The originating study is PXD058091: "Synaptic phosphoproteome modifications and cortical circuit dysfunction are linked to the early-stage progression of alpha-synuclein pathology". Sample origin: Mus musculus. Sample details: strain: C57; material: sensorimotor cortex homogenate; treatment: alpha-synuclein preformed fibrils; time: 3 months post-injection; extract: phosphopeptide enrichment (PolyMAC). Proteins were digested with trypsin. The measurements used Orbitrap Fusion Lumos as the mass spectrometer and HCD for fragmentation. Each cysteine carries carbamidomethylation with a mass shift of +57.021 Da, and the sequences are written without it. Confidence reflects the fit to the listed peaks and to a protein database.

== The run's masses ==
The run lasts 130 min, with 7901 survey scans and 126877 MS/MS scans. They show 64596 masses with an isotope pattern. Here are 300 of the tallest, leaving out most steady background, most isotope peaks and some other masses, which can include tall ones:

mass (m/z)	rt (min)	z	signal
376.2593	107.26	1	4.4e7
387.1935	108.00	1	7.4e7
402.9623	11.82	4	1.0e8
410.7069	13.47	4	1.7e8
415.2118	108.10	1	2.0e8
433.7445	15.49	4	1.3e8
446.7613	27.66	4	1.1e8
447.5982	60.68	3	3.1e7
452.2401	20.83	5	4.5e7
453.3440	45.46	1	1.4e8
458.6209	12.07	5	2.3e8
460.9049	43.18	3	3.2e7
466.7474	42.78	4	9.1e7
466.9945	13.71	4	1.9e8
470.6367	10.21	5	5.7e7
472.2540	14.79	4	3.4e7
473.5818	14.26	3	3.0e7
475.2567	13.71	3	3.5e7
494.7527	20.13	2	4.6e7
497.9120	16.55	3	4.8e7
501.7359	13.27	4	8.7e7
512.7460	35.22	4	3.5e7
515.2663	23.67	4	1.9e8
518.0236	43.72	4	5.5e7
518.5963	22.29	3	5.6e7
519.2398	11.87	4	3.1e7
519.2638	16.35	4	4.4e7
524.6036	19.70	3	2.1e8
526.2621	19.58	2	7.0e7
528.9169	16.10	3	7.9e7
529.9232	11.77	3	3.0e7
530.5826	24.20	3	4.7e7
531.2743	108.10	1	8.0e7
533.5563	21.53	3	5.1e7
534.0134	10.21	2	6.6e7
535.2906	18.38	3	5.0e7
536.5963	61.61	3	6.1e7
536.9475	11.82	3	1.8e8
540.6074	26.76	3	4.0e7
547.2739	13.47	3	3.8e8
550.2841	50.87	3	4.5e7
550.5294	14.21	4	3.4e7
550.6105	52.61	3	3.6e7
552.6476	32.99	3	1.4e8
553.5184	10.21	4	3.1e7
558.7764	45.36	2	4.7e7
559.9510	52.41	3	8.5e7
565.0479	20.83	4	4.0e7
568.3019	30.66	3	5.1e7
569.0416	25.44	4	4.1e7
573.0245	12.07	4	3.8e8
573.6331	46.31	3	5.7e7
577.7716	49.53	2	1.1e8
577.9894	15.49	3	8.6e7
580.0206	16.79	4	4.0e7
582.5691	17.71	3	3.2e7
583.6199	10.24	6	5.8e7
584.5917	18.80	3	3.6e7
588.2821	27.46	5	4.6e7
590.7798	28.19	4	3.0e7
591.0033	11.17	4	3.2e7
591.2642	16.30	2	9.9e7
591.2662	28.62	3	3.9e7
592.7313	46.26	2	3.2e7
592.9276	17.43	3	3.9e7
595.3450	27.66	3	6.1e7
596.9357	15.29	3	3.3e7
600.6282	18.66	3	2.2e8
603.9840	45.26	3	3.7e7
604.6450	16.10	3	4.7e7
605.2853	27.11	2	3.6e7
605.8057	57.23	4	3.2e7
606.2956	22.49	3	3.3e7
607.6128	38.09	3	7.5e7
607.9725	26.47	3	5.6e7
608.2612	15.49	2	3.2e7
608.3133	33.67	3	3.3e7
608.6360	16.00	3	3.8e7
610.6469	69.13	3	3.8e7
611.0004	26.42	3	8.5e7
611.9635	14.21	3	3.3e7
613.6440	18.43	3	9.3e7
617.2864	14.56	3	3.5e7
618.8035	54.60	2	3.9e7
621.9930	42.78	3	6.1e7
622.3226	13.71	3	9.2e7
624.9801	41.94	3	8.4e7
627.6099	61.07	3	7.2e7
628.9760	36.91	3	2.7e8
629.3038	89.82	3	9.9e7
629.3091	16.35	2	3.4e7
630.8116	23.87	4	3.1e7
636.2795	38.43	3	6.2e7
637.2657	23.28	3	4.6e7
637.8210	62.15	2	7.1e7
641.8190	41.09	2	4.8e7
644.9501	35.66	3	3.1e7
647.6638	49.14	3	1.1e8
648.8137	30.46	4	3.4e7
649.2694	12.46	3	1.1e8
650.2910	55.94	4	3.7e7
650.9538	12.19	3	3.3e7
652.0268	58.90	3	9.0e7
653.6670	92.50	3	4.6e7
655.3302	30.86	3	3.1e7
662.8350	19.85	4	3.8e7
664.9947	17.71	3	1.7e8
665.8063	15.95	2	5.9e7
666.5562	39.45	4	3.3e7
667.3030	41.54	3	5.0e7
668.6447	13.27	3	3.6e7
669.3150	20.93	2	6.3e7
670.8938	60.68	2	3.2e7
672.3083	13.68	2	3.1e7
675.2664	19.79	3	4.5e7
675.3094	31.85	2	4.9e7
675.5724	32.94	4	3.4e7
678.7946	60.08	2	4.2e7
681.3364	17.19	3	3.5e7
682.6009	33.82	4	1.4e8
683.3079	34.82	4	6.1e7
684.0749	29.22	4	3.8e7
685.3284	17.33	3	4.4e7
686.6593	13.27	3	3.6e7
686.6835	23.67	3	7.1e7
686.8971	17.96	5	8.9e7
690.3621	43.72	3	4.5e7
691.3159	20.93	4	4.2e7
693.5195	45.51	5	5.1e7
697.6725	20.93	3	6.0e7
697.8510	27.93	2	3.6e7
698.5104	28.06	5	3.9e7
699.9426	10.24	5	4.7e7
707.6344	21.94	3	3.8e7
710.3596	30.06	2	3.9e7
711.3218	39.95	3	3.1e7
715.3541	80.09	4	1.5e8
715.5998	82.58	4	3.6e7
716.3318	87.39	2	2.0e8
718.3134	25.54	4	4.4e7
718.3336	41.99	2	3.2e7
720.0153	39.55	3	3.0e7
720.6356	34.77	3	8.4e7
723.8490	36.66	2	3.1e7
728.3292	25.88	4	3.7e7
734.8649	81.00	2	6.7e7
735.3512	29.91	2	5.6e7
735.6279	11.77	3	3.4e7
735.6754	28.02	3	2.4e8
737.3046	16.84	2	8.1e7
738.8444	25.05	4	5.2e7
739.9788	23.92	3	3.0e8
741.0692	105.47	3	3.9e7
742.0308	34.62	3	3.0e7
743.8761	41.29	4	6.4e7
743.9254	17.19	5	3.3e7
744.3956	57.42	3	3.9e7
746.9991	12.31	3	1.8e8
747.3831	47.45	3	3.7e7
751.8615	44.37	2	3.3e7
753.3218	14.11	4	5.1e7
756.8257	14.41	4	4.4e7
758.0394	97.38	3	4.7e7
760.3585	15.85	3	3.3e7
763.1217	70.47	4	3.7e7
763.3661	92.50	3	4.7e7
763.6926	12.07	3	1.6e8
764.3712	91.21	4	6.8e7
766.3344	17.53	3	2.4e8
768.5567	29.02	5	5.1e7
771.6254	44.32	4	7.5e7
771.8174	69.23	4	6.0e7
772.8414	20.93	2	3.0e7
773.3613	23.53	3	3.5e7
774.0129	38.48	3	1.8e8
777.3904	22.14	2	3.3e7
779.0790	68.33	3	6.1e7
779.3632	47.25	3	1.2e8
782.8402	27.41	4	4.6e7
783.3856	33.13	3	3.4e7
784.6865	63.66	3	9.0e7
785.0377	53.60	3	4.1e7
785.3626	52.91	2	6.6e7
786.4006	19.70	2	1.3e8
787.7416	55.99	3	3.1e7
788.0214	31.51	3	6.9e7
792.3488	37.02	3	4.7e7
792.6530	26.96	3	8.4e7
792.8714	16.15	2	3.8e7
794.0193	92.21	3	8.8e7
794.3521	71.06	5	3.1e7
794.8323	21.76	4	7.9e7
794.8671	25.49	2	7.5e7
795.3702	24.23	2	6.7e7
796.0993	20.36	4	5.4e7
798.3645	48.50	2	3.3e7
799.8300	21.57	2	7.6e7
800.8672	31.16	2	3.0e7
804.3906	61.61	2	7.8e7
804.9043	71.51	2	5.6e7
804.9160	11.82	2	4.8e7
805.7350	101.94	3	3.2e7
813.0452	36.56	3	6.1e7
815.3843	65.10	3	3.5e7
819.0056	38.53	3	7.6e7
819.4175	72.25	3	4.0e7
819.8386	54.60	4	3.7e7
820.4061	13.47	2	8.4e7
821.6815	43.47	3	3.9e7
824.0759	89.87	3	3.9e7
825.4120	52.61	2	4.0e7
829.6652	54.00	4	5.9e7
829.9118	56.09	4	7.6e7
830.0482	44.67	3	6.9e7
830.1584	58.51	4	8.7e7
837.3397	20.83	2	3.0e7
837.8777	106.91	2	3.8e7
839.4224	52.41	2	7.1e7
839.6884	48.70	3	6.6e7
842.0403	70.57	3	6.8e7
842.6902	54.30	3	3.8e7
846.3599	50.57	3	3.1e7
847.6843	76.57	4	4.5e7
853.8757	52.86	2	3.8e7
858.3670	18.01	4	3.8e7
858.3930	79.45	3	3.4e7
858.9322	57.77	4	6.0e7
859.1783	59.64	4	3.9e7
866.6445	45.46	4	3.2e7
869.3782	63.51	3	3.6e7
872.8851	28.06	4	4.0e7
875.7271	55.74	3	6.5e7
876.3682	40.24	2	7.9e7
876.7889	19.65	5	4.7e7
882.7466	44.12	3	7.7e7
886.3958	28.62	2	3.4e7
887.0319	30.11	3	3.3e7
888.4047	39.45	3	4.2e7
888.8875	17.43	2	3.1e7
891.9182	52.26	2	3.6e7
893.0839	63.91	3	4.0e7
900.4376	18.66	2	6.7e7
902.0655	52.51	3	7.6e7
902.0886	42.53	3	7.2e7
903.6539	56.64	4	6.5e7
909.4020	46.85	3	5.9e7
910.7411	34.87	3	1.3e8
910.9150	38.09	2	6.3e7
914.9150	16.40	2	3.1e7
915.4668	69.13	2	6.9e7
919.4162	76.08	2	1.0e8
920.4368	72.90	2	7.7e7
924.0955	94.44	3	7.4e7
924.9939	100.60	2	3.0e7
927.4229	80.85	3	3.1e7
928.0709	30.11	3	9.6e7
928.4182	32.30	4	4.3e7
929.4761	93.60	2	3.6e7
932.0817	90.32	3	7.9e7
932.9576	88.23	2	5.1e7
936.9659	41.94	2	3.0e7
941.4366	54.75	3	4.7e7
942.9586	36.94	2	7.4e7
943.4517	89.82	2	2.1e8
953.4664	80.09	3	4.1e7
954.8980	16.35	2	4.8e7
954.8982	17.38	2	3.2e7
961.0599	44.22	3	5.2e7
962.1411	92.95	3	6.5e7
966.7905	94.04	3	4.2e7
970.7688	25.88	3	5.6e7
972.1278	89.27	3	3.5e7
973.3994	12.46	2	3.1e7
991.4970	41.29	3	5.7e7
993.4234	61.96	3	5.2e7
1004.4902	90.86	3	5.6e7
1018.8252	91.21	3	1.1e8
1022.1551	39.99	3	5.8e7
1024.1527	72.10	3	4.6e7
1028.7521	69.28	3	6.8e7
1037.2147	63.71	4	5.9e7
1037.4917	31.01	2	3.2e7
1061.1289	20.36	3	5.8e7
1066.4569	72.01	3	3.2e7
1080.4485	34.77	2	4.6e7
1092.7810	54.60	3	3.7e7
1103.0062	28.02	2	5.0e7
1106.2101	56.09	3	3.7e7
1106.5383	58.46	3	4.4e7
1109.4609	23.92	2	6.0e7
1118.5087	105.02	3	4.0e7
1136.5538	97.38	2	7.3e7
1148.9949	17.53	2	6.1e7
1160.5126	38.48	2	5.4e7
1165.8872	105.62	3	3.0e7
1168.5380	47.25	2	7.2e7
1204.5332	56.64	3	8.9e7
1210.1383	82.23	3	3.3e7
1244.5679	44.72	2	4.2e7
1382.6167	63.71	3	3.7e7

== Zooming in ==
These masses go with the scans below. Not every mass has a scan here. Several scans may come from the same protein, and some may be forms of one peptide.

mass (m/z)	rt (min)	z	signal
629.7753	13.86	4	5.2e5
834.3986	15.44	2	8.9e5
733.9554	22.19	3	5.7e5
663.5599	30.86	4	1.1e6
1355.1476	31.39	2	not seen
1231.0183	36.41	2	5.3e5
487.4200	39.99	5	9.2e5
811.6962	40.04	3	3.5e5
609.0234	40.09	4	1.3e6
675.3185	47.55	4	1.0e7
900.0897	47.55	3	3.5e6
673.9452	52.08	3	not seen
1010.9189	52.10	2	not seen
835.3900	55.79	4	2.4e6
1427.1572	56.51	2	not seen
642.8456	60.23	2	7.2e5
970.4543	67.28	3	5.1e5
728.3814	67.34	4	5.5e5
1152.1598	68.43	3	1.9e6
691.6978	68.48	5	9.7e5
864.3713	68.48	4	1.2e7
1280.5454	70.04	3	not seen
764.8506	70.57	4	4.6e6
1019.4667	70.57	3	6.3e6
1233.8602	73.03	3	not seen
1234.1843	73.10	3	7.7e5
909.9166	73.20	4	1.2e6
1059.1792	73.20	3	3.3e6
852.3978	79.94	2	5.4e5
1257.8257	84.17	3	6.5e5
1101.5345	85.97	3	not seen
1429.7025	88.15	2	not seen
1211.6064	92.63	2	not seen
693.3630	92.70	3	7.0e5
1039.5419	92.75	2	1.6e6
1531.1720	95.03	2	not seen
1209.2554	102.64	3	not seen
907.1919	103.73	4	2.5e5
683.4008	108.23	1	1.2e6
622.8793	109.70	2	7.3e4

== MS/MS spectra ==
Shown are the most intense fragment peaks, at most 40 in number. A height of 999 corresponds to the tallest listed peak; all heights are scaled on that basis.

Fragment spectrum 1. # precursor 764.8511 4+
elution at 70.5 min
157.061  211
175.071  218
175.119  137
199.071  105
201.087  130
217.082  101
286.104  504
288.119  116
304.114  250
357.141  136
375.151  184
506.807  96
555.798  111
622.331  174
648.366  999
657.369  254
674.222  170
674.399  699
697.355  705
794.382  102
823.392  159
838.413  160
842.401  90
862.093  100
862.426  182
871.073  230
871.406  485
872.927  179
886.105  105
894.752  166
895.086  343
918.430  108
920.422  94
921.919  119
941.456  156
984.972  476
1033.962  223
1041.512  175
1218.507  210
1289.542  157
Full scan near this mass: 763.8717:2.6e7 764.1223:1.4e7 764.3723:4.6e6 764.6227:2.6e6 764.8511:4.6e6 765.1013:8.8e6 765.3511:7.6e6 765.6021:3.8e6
Likeliest peptide: SSEAAGSSSLISHCSSDPADRLS[+79.9663]PFLAAR [very likely]
Peak identities:
mz,ion
175.119,y1
674.399,y6
555.798,y9 2+
697.355,y12 2+
921.919,y16 2+
1033.962,y18 2+
871.073,y24 3+
894.752,y25 3+
918.430,y26 3+
175.071,b2
304.114,b3
375.151,b4
657.369,y6-NH3
823.392,y7-H2O
506.807,y9-H3PO4 2+
648.366,y12-H3PO4 2+
872.927,y16-H3PO4 2+
941.456,y17-H3PO4 2+
984.972,y18-H3PO4 2+
1041.512,y19-H3PO4 2+
157.061,b2-H2O
286.104,b3-H2O
357.141,b4-H2O
199.071,int SE-H2O
201.087,int EA
217.082,int SE
288.119,int SEA
871.406,y24 3+ M+1
895.086,y25 3+ M+1

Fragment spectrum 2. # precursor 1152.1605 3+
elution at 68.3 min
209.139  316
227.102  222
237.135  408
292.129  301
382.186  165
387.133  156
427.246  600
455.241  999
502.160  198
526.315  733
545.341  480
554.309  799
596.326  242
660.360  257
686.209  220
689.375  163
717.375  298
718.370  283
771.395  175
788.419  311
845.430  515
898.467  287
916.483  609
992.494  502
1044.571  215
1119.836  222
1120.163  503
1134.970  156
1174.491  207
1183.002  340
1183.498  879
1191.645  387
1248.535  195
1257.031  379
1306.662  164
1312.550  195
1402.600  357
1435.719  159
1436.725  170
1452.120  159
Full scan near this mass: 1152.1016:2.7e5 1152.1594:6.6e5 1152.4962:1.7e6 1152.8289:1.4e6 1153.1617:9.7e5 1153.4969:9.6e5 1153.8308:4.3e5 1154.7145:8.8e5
Likeliest peptide: FGIHVYQFPECDS[+79.9663]DEDEDFKQQDRELK [near certain]
Peak identities:
mz,ion
545.341,y4
660.360,y5
788.419,y6
916.483,y7
1044.571,y8
1191.645,y9
596.326,y9 2+
1306.662,y10
1435.719,y11
718.370,y11 2+
455.241,b4
554.309,b5
717.375,b6
845.430,b7
992.494,b8
771.395,y6-NH3
898.467,y7-H2O
1183.002,y19-H3PO4 2+
427.246,a4
526.315,a5
689.375,a6
209.139,int HV-CO
227.102,int PE
237.135,int HV
292.129,int YQ
387.133,int PEC
502.160,int PECD
1183.498,y19-H3PO4 2+ M+1
1436.725,y11 M+1

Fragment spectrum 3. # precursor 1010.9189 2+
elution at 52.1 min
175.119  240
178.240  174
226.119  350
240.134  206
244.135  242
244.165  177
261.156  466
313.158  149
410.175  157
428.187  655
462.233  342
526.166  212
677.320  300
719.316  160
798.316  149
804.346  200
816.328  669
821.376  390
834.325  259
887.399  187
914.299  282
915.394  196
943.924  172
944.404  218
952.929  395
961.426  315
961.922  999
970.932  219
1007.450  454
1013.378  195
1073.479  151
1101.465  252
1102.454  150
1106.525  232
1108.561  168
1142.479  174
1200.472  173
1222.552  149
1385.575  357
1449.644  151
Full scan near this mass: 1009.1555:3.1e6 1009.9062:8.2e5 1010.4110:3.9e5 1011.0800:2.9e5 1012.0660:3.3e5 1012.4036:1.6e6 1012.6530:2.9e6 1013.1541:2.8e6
Likeliest peptide: RS[+79.9663]SDSWDVWGSGSASNNK with an M+1 precursor [toss-up] / RSS[+79.9663]DSWDVWGSGSASNNK with an M+1 precursor [long shot]
These differ only in where the modification sits.
Peak identities (first sequence):
mz,ion
261.156,y2
462.233,y4
677.320,y7
821.376,y9
1007.450,y10
1106.525,y11
526.166,b4
914.299,b7
1013.378,b8
804.346,y9-NH3
313.158,b3-H3PO4
428.187,b4-H3PO4
816.328,b7-H3PO4
915.394,b8-H3PO4
1101.465,b9-H3PO4
961.426,prec-H3PO4 2+
961.922,prec-H3PO4 2+ M+1

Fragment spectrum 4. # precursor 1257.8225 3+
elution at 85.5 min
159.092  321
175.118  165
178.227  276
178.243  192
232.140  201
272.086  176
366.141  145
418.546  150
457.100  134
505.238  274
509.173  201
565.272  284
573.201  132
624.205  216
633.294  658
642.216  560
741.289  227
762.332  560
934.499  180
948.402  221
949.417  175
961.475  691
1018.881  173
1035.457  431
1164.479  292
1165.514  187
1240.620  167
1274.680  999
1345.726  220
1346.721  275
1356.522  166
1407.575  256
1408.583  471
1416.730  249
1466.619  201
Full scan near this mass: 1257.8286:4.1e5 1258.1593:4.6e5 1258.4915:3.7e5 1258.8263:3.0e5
Likeliest peptide: SSDSWDVWGSGS[+79.9663]ASNNKNSN[+0.9840]SDGWESWEGASGEGR with an M+1 precursor [long shot] / SSDSWDVWGSGS[+79.9663]ASNNKN[+0.9840]SNSDGWESWEGASGEGR with an M+1 precursor [long shot] / SSDSWDVWGSGS[+79.9663]ASNN[+0.9840]KNSNSDGWESWEGASGEGR with an M+1 precursor [long shot] / SSDSWDVWGSGS[+79.9663]ASN[+0.9840]NKNSNSDGWESWEGASGEGR with an M+1 precursor [long shot]
Peak identities (first sequence):
mz,ion
175.118,y1
232.140,y2
505.238,y5
633.294,y7
762.332,y8
948.402,y9
1035.457,y10
1407.575,y13
1164.479,b11
272.086,b3-H2O
159.092,immonium W
1408.583,y13 M+1

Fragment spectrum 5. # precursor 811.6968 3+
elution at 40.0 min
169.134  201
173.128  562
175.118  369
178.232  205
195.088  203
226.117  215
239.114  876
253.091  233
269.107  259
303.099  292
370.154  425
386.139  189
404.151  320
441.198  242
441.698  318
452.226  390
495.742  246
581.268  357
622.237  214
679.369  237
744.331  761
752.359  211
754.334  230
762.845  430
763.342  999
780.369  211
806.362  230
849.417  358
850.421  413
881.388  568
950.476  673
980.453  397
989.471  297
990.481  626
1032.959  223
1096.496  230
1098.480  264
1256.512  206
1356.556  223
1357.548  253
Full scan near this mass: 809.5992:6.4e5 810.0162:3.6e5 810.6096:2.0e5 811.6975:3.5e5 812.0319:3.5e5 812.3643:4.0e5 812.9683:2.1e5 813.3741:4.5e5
Likeliest peptide: THMHDLKDVTCDVHYENYR [near certain]
Peak identities:
mz,ion
175.118,y1
452.226,y3
581.268,y4
744.331,y5
881.388,y6
441.198,y6 2+
980.453,y7
1356.556,y10
239.114,b2
370.154,b3
622.237,b5
1357.548,y10 M+1

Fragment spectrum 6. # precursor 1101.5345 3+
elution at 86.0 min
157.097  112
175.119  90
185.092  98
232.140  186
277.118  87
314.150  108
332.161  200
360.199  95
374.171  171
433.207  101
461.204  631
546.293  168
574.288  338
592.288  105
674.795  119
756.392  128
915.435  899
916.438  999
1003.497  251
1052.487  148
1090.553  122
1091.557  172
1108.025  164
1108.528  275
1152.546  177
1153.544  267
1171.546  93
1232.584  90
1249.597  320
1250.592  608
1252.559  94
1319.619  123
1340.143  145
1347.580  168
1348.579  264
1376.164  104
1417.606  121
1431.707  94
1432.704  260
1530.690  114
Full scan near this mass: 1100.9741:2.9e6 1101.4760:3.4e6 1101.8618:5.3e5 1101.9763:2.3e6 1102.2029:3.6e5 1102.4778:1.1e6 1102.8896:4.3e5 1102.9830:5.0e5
Likeliest peptide: KVQVAPLQGS[+79.9663]PPLSHDDRGFEVIEEFDGR [toss-up]
Peak identities:
mz,ion
175.119,y1
232.140,y2
433.207,y7 2+
1108.025,y19 2+
1003.497,b18 2+
1340.143,y24-H3PO4 2+
916.438,b17-H2O 2+
1108.528,y19 2+ M+1

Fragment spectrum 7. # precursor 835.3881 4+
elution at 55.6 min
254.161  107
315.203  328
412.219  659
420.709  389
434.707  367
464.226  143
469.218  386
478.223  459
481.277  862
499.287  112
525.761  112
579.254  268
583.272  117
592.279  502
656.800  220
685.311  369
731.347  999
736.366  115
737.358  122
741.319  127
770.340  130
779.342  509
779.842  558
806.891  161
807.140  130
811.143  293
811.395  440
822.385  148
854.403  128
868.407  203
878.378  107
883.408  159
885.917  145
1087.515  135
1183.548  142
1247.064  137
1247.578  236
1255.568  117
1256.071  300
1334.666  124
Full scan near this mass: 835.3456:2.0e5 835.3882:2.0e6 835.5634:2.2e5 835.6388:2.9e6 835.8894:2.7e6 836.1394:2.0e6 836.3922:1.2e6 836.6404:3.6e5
Likeliest peptide: RPFTNDHSLDEGMGLVHSNTATEHIPS[+79.9663]PAK [very likely]
Peak identities:
mz,ion
315.203,y3
579.254,y5
254.161,b2
731.347,b6
868.407,b7
434.707,b7 2+
478.223,b8 2+
1183.548,b10
592.279,b10 2+
656.800,b11 2+
685.311,b12 2+
779.342,b14 2+
1255.568,b23 2+
481.277,y5-H3PO4
811.395,y7-H2O
1334.666,y13-H3PO4
736.366,y14-H3PO4 2+
469.218,b8-H2O 2+
525.761,b9-H2O 2+
583.272,b10-H2O 2+
770.340,b14-H2O 2+
1247.064,b23-NH3 2+
779.842,b14 2+ M+1
1256.071,b23 2+ M+1

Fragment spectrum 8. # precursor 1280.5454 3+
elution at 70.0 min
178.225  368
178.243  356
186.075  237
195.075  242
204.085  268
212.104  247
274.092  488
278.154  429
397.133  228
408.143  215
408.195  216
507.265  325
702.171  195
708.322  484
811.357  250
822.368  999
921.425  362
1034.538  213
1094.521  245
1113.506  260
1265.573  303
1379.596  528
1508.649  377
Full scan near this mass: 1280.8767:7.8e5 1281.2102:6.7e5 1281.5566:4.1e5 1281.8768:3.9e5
Likeliest peptide: QTSDSS[+79.9663]VGVNHVSSTTSLGEDYEDDDLVNSDEVMK [long shot] / QTSDS[+79.9663]SVGVNHVSSTTSLGEDYEDDDLVNSDEVMK [long shot] / QTSDSSVGVNHVSSTTS[+79.9663]LGEDYEDDDLVNSDEVMK [long shot] / QTSDSSVGVNHVS[+79.9663]STTSLGEDYEDDDLVNSDEVMK [long shot]
These differ only in where the modification sits.
Peak identities (first sequence):
mz,ion
278.154,y2
708.322,y6
822.368,y7
921.425,y8
1034.538,y9
1379.596,y12
1508.649,y13
212.104,b2-H2O
408.143,int EDY

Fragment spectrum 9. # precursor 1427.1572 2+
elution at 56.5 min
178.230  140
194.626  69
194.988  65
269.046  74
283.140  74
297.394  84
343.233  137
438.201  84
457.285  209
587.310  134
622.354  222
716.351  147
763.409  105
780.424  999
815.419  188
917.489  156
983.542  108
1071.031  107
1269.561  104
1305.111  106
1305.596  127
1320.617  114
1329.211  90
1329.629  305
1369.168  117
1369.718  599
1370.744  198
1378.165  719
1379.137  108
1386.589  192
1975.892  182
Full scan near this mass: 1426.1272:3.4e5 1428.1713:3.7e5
Likeliest peptide: KTEEVEVES[+79.9663]EEDPILEHPPENPVK [very likely]
Peak identities:
mz,ion
343.233,y3
457.285,y4
780.424,y7
917.489,y8
587.310,b5
716.351,b6
815.419,b7
763.409,y7-NH3
1386.589,b12-H3PO4
1975.892,b17-H3PO4
1305.111,b23-H3PO4 2+
1378.165,prec-H3PO4 2+
438.201,int PPEN

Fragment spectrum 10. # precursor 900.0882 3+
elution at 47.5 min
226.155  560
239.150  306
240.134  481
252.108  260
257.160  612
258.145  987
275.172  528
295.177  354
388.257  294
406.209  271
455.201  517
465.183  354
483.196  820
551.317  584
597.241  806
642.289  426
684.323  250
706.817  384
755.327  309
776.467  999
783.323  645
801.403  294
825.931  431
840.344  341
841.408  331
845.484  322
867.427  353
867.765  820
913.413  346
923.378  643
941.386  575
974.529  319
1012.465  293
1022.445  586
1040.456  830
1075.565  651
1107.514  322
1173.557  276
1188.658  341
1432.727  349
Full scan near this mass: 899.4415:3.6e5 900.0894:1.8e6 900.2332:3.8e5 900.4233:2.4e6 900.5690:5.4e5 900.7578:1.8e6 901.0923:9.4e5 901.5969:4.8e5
Likeliest peptide: GGSGSHNWGTVKDELTES[+79.9663]PKYIQK [near certain]
Peak identities:
mz,ion
275.172,y2
388.257,y3
551.317,y4
776.467,y6
1173.557,y9
483.196,b6
597.241,b7
783.323,b8
840.344,b9
941.386,b10
1040.456,b11
642.289,b13 2+
706.817,b14 2+
257.160,y2-H2O
258.145,y2-NH3
845.484,y7-H3PO4
974.529,y8-H3PO4
1075.565,y9-H3PO4
1188.658,y10-H3PO4
1432.727,y12-H3PO4
465.183,b6-H2O
923.378,b10-H2O
1022.445,b11-H2O
455.201,a6
755.327,a8
1012.465,a11
867.427,prec-H3PO4 3+
226.155,int PK
252.108,int HN
867.765,prec-H3PO4 3+ M+1

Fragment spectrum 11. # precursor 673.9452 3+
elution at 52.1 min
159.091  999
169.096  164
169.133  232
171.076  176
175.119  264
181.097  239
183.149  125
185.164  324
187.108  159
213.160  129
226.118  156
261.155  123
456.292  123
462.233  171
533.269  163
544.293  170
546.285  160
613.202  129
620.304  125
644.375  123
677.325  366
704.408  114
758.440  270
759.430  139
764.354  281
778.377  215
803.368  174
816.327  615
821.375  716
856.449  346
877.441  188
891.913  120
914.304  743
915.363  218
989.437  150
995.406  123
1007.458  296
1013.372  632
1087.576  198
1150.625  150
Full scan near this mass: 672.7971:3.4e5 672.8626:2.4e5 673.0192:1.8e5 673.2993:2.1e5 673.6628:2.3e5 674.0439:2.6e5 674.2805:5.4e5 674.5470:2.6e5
Likeliest peptide: RSS[+79.9663]DSWDVWGSGSASNNK [long shot] / RS[+79.9663]SDSWDVWGSGSASNNK [long shot] / RSSDS[+79.9663]WDVWGSGSASNNK [long shot]
These differ only in where the modification sits.
Peak identities (first sequence):
mz,ion
261.155,y2
462.233,y4
533.269,y5
620.304,y6
677.325,y7
764.354,y8
821.375,y9
1007.458,y10
613.202,b5
914.304,b7
1013.372,b8
803.368,y9-H2O
989.437,y10-H2O
816.327,b7-H3PO4
159.091,immonium W

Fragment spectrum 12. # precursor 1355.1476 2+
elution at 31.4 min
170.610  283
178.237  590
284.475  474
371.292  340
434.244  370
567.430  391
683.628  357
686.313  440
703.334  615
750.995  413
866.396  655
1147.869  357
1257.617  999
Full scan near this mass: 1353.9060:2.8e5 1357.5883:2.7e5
Likeliest peptide: no peptide assigned

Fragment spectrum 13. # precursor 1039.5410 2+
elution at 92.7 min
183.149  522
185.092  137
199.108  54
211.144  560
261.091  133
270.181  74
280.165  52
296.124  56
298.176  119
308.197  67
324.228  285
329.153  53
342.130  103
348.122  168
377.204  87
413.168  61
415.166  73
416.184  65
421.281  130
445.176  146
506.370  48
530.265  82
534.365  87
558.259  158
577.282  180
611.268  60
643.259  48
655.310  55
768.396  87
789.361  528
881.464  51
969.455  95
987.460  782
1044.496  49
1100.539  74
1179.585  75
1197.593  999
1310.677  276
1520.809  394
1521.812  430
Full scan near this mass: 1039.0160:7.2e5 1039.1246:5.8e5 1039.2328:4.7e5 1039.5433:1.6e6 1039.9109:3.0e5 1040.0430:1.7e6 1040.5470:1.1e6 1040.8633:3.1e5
Likeliest peptide: MESPIPILPLPTPDAETEK [near certain]
Peak identities:
mz,ion
377.204,y3
577.282,y5
789.361,y7
987.460,y9
1100.539,y10
1197.593,y11
1310.677,y12
1520.809,y14
261.091,b2
348.122,b3
445.176,b4
558.259,b5
655.310,b6
768.396,b7
969.455,y9-H2O
1179.585,y11-H2O
530.265,a5
183.149,int PI-CO
185.092,int SP
199.108,int PT
211.144,int PI
280.165,int SPI-H2O
298.176,int SPI
308.197,int PIP
324.228,int IPI
413.168,int PDAE
421.281,int PIPI
534.365,int PIPIL
611.268,int PTPDAE
643.259,int PDAETE
1521.812,y14 M+1

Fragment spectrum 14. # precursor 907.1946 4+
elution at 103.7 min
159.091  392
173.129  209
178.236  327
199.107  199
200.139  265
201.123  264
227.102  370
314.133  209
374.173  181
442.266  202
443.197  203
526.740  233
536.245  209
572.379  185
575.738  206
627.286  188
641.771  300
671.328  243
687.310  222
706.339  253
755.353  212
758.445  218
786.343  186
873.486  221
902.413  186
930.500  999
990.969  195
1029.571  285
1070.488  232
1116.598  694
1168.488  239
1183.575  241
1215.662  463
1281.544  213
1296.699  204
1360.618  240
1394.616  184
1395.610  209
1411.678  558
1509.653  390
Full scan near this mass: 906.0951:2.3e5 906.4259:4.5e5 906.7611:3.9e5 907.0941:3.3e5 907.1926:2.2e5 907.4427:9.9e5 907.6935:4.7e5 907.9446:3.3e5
Likeliest peptide: TGS[+79.9663]ESSRPNTALLDPSSPEFSAVVSVGDWLQAIK [long shot] / TGSES[+79.9663]SRPNTALLDPSSPEFSAVVSVGDWLQAIK [long shot] / T[+79.9663]GSESSRPNTALLDPSSPEFSAVVSVGDWLQAIK [long shot] / TGSESS[+79.9663]RPNTALLDPSSPEFSAVVSVGDWLQAIK [long shot]
These differ only in where the modification sits.
Peak identities (first sequence):
mz,ion
572.379,y5
758.445,y6
873.486,y7
930.500,y8
1029.571,y9
1116.598,y10
1215.662,y11
1281.544,b12
1394.616,b13
1509.653,b14
442.266,y4-NH3
687.310,b7-H3PO4
1070.488,b11-H3PO4
575.738,b11-H2O 2+
1183.575,b12-H3PO4
1411.678,b14-H3PO4
706.339,b14-H3PO4 2+
199.107,int PE-CO
227.102,int PE
314.133,int SPE
159.091,immonium W
1395.610,b13 M+1

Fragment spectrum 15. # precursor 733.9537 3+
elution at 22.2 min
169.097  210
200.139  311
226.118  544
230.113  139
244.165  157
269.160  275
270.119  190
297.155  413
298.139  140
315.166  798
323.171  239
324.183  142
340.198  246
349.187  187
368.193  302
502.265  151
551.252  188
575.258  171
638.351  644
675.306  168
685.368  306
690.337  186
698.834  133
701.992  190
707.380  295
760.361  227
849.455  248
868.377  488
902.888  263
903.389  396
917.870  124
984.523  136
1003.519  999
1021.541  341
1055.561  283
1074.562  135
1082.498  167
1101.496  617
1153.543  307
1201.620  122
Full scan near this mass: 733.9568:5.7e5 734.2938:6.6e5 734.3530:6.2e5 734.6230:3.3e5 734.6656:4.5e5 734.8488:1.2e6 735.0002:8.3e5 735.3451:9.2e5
Likeliest peptide: AKS[+79.9663]PSSDS[+79.9663]WTCADASTGRR [long shot] / AKS[+79.9663]PSSDSWT[+79.9663]CADASTGRR [long shot]
These differ only in where the modification sits.
Peak identities (first sequence):
mz,ion
324.183,y6 2+
200.139,b2
675.306,y12-H3PO4 2+
868.377,y16-H3PO4 2+
269.160,b3-H3PO4

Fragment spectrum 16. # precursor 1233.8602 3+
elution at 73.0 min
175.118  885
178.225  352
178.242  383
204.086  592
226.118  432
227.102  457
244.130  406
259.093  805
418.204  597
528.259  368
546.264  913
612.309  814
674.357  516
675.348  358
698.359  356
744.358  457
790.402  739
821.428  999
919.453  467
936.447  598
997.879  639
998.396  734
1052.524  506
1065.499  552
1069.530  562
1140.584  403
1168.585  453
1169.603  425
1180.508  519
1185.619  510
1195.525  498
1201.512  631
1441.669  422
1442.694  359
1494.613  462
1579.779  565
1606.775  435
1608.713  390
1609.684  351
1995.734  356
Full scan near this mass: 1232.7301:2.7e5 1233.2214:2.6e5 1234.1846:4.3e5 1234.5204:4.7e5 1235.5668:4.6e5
Likeliest peptide: EEIDKFGIHVYQFPECDS[+79.9663]DEDEDFKQQDR with an M+1 precursor [very likely]
Peak identities:
mz,ion
175.118,y1
418.204,y3
546.264,y4
674.357,y5
821.428,y6
936.447,y7
1065.499,y8
1180.508,y9
259.093,b2
1069.530,b9
1168.585,b10
1606.775,b13
528.259,y4-H2O
997.879,y16-H3PO4 2+
744.358,b6-H2O
1052.524,b9-NH3
1442.694,b12-NH3
227.102,int PE
244.130,int DK

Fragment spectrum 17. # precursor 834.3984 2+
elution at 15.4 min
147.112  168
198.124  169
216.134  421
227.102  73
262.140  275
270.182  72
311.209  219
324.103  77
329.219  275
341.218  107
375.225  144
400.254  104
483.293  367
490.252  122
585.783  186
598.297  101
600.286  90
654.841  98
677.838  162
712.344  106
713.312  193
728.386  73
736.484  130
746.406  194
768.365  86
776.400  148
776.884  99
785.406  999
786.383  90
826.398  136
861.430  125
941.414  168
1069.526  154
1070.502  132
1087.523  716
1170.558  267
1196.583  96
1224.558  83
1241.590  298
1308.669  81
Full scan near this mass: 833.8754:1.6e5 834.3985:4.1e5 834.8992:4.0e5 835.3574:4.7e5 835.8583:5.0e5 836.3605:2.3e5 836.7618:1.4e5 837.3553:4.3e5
Likeliest peptide: SKLAT[+79.9663]PEDKQDIDK [near certain]
Peak identities:
mz,ion
147.112,y1
262.140,y2
375.225,y3
490.252,y4
746.406,y6
861.430,y7
1087.523,y9
216.134,b2
329.219,b3
400.254,b4
728.386,y6-H2O
1069.526,y9-H2O
1070.502,y9-NH3
1170.558,y10-H3PO4
585.783,y10-H3PO4 2+
1241.590,y11-H3PO4
677.838,y12-H3PO4 2+
198.124,b2-H2O
311.209,b3-H2O
483.293,b5-H3PO4
598.297,b11-H3PO4 2+
1308.669,b12-H3PO4
654.841,b12-H3PO4 2+
712.344,b13-H3PO4 2+
785.406,prec-H3PO4 2+
227.102,int PE
713.312,int PEDKQD

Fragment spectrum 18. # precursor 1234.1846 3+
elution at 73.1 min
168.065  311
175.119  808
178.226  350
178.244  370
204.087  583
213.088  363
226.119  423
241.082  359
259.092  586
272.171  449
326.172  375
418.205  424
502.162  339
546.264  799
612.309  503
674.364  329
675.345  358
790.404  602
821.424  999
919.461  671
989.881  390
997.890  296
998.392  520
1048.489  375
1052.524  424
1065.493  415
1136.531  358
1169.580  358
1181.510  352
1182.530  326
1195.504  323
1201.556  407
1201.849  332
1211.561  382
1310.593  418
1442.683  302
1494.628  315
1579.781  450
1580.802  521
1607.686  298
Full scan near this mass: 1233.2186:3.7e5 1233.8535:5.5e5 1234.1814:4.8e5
Likeliest peptide: EEIDKFGIHVYQFPECDS[+79.9663]DEDEDFKQQDR with an M+2 precursor [likely] / EEIDKFGIHVY[+79.9663]QFPECDSDEDEDFKQQDR with an M+2 precursor [long shot]
These differ only in where the modification sits.
Peak identities (first sequence):
mz,ion
175.119,y1
418.205,y3
546.264,y4
674.364,y5
821.424,y6
1065.493,y8
259.092,b2
1195.504,b19 2+
997.890,y16-H3PO4 2+
241.082,b2-H2O
1442.683,b12-NH3
502.162,int PECD
998.392,y16-H3PO4 2+ M+1

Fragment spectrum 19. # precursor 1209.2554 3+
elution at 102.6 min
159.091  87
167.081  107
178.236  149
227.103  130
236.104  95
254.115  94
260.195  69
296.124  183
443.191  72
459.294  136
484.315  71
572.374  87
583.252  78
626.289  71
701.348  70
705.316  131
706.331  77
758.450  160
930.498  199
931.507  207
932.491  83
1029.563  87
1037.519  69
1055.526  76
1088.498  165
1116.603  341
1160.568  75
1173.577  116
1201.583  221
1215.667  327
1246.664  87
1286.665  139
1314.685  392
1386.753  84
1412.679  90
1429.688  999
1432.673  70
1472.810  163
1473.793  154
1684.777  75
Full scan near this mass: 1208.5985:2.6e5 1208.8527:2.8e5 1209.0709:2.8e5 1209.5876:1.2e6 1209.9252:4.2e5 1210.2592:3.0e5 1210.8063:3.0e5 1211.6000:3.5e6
Likeliest peptide: TGSESSRPNTALLDPSS[+79.9663]PEFSAVVSVGDWLQAIK [likely] / TGSESSRPNTALLDPS[+79.9663]SPEFSAVVSVGDWLQAIK [long shot]
These differ only in where the modification sits.
Peak identities (first sequence):
mz,ion
260.195,y2
459.294,y4
572.374,y5
758.450,y6
930.498,y8
1029.563,y9
1116.603,y10
1215.667,y11
1472.810,y14
1412.679,y26 2+
705.316,b7
1088.498,b11
1201.583,b12
1314.685,b13
1429.688,b14
706.331,b14-H2O 2+
1173.577,a12
1286.665,a13
227.103,int PE
159.091,immonium W
931.507,y8 M+1

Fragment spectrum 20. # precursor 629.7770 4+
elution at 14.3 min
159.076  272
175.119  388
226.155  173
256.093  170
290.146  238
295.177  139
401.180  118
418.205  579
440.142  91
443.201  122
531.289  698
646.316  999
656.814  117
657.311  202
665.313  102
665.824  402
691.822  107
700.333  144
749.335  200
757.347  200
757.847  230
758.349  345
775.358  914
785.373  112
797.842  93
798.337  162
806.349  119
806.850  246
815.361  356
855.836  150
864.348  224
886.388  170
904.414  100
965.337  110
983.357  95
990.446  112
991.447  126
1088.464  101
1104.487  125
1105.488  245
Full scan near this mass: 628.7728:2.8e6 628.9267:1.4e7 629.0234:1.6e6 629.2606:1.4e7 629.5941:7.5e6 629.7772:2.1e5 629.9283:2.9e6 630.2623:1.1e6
Likeliest peptide: ASGMFMQQMTTAAFGAT[+79.9663]PTSLMR [long shot] / RQS[+79.9663]GLYDGQTHQTVTNCAQDR with an M+1 precursor [long shot] / ASGMFMQQMTTAAFGATPTS[+79.9663]LMR [long shot]
Peak identities (first sequence):
mz,ion
175.119,y1
443.201,y7 2+
159.076,b2
864.348,b8-NH3

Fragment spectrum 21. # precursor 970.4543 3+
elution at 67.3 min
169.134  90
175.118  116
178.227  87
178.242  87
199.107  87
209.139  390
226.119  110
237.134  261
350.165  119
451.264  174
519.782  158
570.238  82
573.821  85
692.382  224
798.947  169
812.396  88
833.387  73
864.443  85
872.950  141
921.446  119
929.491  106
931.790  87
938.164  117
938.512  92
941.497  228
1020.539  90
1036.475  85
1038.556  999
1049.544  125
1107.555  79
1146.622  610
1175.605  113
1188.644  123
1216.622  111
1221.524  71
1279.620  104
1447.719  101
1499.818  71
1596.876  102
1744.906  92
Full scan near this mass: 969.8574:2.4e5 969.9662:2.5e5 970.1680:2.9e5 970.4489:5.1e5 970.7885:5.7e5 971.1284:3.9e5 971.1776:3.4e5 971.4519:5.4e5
Likeliest peptide: none found

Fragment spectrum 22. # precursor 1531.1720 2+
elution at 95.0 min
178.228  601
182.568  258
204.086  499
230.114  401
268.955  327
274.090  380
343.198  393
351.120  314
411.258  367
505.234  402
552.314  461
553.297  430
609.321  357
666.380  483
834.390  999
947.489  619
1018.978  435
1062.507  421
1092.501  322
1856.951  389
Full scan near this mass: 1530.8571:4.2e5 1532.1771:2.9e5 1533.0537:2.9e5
Likeliest peptide: QTLINIPALNDS[+79.9663]DS[+79.9663]EVEDISEIESNR [toss-up]
Peak identities:
mz,ion
505.234,y4
834.390,y7
947.489,y8
1062.507,y9
230.114,b2
343.198,b3
552.314,b5-H2O
553.297,b5-NH3
666.380,b6-NH3

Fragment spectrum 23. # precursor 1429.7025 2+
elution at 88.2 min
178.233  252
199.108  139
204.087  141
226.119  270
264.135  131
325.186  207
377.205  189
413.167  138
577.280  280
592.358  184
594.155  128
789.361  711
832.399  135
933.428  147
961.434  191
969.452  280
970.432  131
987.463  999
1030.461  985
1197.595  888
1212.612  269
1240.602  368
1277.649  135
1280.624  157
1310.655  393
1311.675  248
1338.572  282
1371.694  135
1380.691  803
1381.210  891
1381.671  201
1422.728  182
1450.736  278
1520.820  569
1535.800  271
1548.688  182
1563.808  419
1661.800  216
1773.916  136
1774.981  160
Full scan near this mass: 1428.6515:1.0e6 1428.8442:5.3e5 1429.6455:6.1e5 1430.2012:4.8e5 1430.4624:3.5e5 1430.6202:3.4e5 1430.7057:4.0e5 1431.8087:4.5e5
Compared with scan 13, the neutral mass is about 780.32 Da heavier. Recurring here: that scan's y3, y5, y7, y9, y11 and y14. Moved by the same mass: that scan's b5 to 1338.572 (b11 here), b7 to 1548.688 (b13 here).
Likeliest peptide: LTQDSRMES[+79.9663]PIPILPLPTPDAETEK [very likely]
Peak identities:
mz,ion
377.205,y3
577.280,y5
789.361,y7
987.463,y9
1197.595,y11
1520.820,y14
832.399,b7
961.434,b8
1338.572,b11
1548.688,b13
1661.800,b14
969.452,y9-H2O
970.432,y9-NH3
325.186,b3-H2O
1030.461,b9-H3PO4
1240.602,b11-H3PO4
1450.736,b13-H3PO4
1563.808,b14-H3PO4
1380.691,prec-H3PO4 2+
199.108,int PT
413.167,int PDAE

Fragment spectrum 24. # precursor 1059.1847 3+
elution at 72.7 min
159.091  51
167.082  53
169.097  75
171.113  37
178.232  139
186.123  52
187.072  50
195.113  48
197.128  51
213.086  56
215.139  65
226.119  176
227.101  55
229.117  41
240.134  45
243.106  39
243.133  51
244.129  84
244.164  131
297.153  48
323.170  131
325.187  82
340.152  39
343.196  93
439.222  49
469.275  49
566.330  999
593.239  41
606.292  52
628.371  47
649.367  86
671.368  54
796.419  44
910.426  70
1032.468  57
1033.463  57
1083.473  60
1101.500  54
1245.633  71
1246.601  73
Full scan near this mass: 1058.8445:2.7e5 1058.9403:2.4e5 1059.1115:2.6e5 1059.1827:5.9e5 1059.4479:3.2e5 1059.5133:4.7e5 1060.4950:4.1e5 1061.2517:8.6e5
Likeliest peptide: DKVATLAEGKEWSLESSPAQNWT[+79.9663]PPQPK with an M+1 precursor [toss-up] / DKVATLAEGKEWSLESS[+79.9663]PAQNWTPPQPK with an M+1 precursor [long shot]
These differ only in where the modification sits.
Peak identities (first sequence):
mz,ion
244.164,y2
469.275,y4
566.330,y5
244.129,b2
343.196,b3
628.371,b6
649.367,y6-H3PO4
1245.633,y11-H3PO4
226.119,b2-H2O
227.101,b2-NH3
325.187,b3-H2O
169.097,int PA
171.113,int VA
186.123,int GK
187.072,int EG
195.113,int PP
197.128,int TL-H2O
215.139,int TL
243.133,int LE
297.153,int PAQ
323.170,int PPQ
159.091,immonium W

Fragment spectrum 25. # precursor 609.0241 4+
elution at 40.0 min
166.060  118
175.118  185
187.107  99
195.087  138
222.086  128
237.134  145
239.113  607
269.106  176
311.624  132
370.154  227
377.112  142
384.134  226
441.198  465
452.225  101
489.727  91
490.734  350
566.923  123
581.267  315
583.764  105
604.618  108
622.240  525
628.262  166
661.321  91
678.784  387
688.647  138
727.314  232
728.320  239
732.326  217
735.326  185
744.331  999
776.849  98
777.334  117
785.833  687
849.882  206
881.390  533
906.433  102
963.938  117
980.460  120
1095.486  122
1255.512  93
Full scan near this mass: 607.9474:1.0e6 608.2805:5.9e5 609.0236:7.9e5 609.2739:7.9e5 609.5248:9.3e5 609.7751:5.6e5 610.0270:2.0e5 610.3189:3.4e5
The same neutral mass as scan 5, at another charge and at about the same time. Recurring here: that scan's b5, y1, y3, y4, y5, y6, y6 2+ and y7.
Likeliest peptide: THMHDLKDVTCDVHYENYR [near certain]
Peak identities:
mz,ion
175.118,y1
452.225,y3
581.267,y4
744.331,y5
881.390,y6
441.198,y6 2+
980.460,y7
490.734,y7 2+
1095.486,y8
1255.512,y9
628.262,y9 2+
678.784,y10 2+
728.320,y11 2+
785.833,y12 2+
849.882,y13 2+
566.923,y13 3+
604.618,y14 3+
963.938,y15 2+
688.647,y16 3+
732.326,y17 3+
583.764,y18 4+
239.113,b2
370.154,b3
622.240,b5
311.624,b5 2+
735.326,b6
489.727,b8 2+
727.314,b12 2+
776.849,b13 2+
237.134,int VH
269.106,int HM
377.112,int TCD
384.134,int MHD

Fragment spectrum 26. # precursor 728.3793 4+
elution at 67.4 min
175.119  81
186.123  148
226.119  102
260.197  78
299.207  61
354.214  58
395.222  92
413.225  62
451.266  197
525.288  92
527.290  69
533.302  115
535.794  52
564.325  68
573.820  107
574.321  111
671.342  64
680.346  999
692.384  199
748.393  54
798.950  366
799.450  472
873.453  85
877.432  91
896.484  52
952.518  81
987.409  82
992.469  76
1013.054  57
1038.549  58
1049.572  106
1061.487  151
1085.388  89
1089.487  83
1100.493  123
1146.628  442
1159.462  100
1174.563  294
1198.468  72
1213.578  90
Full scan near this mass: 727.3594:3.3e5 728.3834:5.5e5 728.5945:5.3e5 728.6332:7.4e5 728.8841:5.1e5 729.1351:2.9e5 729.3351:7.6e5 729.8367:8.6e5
Likeliest peptide: GAAGRPLS[+79.9663]PPTTQPPQKPPPSYFAIVR [very likely]
Peak identities:
mz,ion
175.119,y1
952.518,y8
1049.572,y9
525.288,y9 2+
1146.628,y10
573.820,y10 2+
798.950,y14 2+
413.225,b5
395.222,b5-H2O
692.384,b8-H3PO4
354.214,int PQK
451.266,int PPQK
574.321,y10 2+ M+1
799.450,y14 2+ M+1

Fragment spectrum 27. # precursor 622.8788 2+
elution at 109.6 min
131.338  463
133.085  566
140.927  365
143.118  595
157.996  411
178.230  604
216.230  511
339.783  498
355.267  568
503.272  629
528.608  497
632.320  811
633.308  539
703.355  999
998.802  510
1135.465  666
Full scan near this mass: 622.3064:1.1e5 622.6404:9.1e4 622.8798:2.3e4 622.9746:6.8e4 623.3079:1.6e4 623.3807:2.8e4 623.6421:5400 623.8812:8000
Likeliest peptide: no peptide assigned

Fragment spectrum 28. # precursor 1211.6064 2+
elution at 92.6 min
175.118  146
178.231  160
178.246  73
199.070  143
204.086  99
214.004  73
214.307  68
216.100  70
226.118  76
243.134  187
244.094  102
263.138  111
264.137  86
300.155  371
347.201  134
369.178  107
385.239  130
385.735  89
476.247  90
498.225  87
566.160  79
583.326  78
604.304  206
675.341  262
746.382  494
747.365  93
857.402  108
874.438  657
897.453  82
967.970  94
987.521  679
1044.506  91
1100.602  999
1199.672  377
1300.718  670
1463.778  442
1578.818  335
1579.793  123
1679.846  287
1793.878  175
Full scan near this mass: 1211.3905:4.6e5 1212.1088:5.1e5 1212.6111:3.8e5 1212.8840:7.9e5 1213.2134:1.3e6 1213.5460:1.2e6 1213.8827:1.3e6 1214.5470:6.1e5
Likeliest peptide: LEGLSENTDYTVLLQAAQEATR [near certain]
Peak identities:
mz,ion
175.118,y1
347.201,y3
476.247,y4
604.304,y5
675.341,y6
746.382,y7
874.438,y8
987.521,y9
1100.602,y10
1199.672,y11
1300.718,y12
1463.778,y13
1578.818,y14
1679.846,y15
1793.878,y16
897.453,y16 2+
243.134,b2
300.155,b3
857.402,y8-NH3
216.100,int NT
244.094,int EN

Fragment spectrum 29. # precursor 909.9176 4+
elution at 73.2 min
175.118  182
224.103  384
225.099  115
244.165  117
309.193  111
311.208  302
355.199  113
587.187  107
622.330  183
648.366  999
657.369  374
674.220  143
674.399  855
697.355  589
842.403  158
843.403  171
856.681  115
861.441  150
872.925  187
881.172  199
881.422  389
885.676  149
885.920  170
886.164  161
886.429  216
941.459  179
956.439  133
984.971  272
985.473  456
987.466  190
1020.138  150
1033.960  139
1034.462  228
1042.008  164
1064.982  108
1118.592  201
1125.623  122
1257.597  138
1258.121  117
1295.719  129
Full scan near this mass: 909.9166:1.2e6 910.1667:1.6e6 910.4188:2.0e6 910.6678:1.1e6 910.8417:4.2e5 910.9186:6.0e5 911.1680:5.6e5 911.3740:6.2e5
Likeliest peptide: ATS[+79.9663]LKSSEAAGSSSLISHCSSDPADRLS[+79.9663]PFLAAR [long shot] / AT[+79.9663]SLKSSEAAGSSSLISHCSSDPADRLS[+79.9663]PFLAAR [long shot] / ATSLKSS[+79.9663]EAAGSSSLISHCSSDPADRLS[+79.9663]PFLAAR [long shot] / ATSLKS[+79.9663]SEAAGSSSLISHCSSDPADRLS[+79.9663]PFLAAR [long shot]
These differ only in where the modification sits.
Peak identities (first sequence):
mz,ion
175.118,y1
674.399,y6
697.355,y12 2+
1033.960,y18 2+
1295.719,y12-H3PO4
648.366,y12-H3PO4 2+
872.925,y16-H3PO4 2+
941.459,y17-H3PO4 2+
984.971,y18-H3PO4 2+
355.199,b4-H3PO4
225.099,int SH
985.473,y18-H3PO4 2+ M+1
1034.462,y18 2+ M+1

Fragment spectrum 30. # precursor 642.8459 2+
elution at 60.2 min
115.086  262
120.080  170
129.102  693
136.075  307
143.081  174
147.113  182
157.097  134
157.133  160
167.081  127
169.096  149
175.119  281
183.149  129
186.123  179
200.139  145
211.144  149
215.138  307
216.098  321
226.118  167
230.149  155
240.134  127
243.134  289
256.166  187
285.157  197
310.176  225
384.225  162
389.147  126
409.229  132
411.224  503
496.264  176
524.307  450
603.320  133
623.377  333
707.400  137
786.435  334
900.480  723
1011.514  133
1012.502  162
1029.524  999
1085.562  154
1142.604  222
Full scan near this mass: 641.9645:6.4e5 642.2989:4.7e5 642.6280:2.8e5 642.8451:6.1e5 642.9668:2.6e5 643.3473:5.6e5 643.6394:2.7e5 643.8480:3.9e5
Likeliest peptide: AAIENYVLTYK [near certain]
Peak identities:
mz,ion
147.113,y1
310.176,y2
411.224,y3
524.307,y4
623.377,y5
786.435,y6
900.480,y7
1029.524,y8
1142.604,y9
143.081,b2
256.166,b3
129.102,y1-H2O
1011.514,y8-H2O
1012.502,y8-NH3
115.086,a2
215.138,int LT
243.134,int IE
136.075,immonium Y

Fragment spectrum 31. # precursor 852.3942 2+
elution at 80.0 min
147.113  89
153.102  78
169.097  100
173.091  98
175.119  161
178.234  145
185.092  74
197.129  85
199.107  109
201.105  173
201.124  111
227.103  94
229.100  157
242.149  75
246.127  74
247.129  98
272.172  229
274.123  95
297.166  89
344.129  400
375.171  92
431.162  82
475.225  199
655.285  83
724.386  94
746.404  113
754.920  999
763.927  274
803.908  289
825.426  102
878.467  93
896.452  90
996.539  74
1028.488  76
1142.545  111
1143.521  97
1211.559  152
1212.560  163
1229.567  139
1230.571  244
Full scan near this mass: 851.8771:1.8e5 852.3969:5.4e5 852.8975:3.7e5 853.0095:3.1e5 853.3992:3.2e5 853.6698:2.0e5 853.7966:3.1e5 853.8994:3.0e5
Likeliest peptide: ICTLVHTAMDSPMDL [near certain]
Peak identities:
mz,ion
247.129,y2
475.225,y4
274.123,b2
375.171,b3
724.386,b6
825.426,b7
896.452,b8
1142.545,b10
1229.567,b11
878.467,b8-H2O
1211.559,b11-H2O
246.127,a2
344.129,int PMD
431.162,int MDSP
1212.560,b11-H2O M+1

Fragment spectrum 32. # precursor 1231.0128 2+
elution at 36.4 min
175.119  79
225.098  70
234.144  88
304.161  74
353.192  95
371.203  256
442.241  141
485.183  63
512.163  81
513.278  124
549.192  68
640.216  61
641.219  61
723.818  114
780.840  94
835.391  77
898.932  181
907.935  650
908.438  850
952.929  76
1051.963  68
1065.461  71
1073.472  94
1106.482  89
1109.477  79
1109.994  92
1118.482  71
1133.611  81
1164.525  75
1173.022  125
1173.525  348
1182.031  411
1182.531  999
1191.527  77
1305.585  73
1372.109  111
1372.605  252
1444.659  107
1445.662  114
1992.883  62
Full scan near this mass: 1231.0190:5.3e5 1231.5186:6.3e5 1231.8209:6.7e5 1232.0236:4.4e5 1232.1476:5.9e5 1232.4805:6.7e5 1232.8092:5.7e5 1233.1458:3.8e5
Likeliest peptide: GSYGS[+79.9663]DPEEEEYRQQLAAHSK [likely] / GS[+79.9663]YGSDPEEEEYRQQLAAHSK [long shot]
These differ only in where the modification sits.
Peak identities (first sequence):
mz,ion
234.144,y2
371.203,y3
442.241,y4
513.278,y5
907.935,y15 2+
353.192,y3-H2O
898.932,y15-H2O 2+
1109.994,y19-H3PO4 2+
549.192,b6-H3PO4
1065.461,b19-H3PO4 2+
1182.031,prec-H3PO4 2+
908.438,y15 2+ M+1
1182.531,prec-H3PO4 2+ M+1

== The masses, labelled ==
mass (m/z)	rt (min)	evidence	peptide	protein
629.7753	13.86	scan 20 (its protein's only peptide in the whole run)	ASGMFMQQMTTAAFGAT[+79.9663]PTSLMR (only a guess)	Rtl9, if the peptide is right (rests on one peptide)
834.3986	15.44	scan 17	SKLAT[+79.9663]PEDKQDIDK	Septin5
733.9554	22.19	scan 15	AKS[+79.9663]PSSDS[+79.9663]WTCADASTGRR (only a guess)	Arfgap1, if the peptide is right
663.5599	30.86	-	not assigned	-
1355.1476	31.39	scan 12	not assigned	-
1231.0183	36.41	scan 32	GSYGS[+79.9663]DPEEEEYRQQLAAHSK (site uncertain)	Tjp2
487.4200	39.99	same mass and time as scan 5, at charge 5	THMHDLKDVTCDVHYENYR	Septin5
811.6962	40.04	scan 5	THMHDLKDVTCDVHYENYR	Septin5
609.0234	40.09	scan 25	THMHDLKDVTCDVHYENYR	Septin5
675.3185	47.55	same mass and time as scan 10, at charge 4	GGSGSHNWGTVKDELTES[+79.9663]PKYIQK	Serbp1
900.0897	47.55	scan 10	GGSGSHNWGTVKDELTES[+79.9663]PKYIQK	Serbp1
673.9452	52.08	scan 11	RSS[+79.9663]DSWDVWGSGSASNNK (site uncertain)	Arfgap1
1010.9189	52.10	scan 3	RS[+79.9663]SDSWDVWGSGSASNNK with an M+1 precursor (site uncertain)	Arfgap1
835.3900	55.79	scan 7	RPFTNDHSLDEGMGLVHSNTATEHIPS[+79.9663]PAK	Hmgcs1
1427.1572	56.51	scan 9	KTEEVEVES[+79.9663]EEDPILEHPPENPVK	Impact
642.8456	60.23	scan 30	AAIENYVLTYK	Tnr
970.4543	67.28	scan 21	not assigned	-
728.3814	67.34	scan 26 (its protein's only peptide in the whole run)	GAAGRPLS[+79.9663]PPTTQPPQKPPPSYFAIVR	Grin2d (rests on one peptide)
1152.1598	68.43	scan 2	FGIHVYQFPECDS[+79.9663]DEDEDFKQQDRELK	Septin5
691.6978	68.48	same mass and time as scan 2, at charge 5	FGIHVYQFPECDS[+79.9663]DEDEDFKQQDRELK	Septin5
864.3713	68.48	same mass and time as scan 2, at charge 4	FGIHVYQFPECDS[+79.9663]DEDEDFKQQDRELK	Septin5
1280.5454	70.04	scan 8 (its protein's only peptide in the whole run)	QTSDSS[+79.9663]VGVNHVSSTTSLGEDYEDDDLVNSDEVMK (only a guess)	Atl2, if the peptide is right (rests on one peptide)
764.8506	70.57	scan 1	SSEAAGSSSLISHCSSDPADRLS[+79.9663]PFLAAR	Tbc1d24
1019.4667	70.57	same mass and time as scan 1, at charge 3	SSEAAGSSSLISHCSSDPADRLS[+79.9663]PFLAAR	Tbc1d24
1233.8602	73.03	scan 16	EEIDKFGIHVYQFPECDS[+79.9663]DEDEDFKQQDR with an M+1 precursor	Septin5
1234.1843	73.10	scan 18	EEIDKFGIHVYQFPECDS[+79.9663]DEDEDFKQQDR with an M+2 precursor (site uncertain)	Septin5
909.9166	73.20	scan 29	ATS[+79.9663]LKSSEAAGSSSLISHCSSDPADRLS[+79.9663]PFLAAR (only a guess)	Tbc1d24, if the peptide is right
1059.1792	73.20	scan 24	DKVATLAEGKEWSLESSPAQNWT[+79.9663]PPQPK with an M+1 precursor (uncertain)	Arfgap1, if the peptide is right
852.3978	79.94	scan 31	ICTLVHTAMDSPMDL	Tnr
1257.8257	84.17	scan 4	SSDSWDVWGSGS[+79.9663]ASNNKNSN[+0.9840]SDGWESWEGASGEGR with an M+1 precursor (only a guess)	Arfgap1, if the peptide is right
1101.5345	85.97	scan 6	KVQVAPLQGS[+79.9663]PPLSHDDRGFEVIEEFDGR (uncertain)	Tjp2, if the peptide is right
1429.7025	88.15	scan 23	LTQDSRMES[+79.9663]PIPILPLPTPDAETEK	Septin5
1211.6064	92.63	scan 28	LEGLSENTDYTVLLQAAQEATR	Tnr
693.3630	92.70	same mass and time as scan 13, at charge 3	MESPIPILPLPTPDAETEK	Septin5
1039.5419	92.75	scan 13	MESPIPILPLPTPDAETEK	Septin5
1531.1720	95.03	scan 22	QTLINIPALNDS[+79.9663]DS[+79.9663]EVEDISEIESNR (uncertain)	Tjp2, if the peptide is right
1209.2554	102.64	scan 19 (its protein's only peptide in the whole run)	TGSESSRPNTALLDPSS[+79.9663]PEFSAVVSVGDWLQAIK (site uncertain)	Epha4 (rests on one peptide)
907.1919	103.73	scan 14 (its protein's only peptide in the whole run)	TGS[+79.9663]ESSRPNTALLDPSSPEFSAVVSVGDWLQAIK (site uncertain)	Epha4 (rests on one peptide)
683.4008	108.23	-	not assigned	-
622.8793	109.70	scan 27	not assigned	-

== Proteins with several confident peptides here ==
- Scans 2, 5, 13, 16, 17, 18, 23 and 25: 6 peptides of Septin-5 (Septin5, Q9Z2Q6). These scans cover residues 9-22, 208-239, 290-308 and 319-343 of its 369 residues.
- Scans 28, 30 and 31: 3 peptides of Tenascin-R (Tnr, Q8BYI9). These scans cover residues 945-959, 1066-1076 and 1096-1117 of its 1358 residues.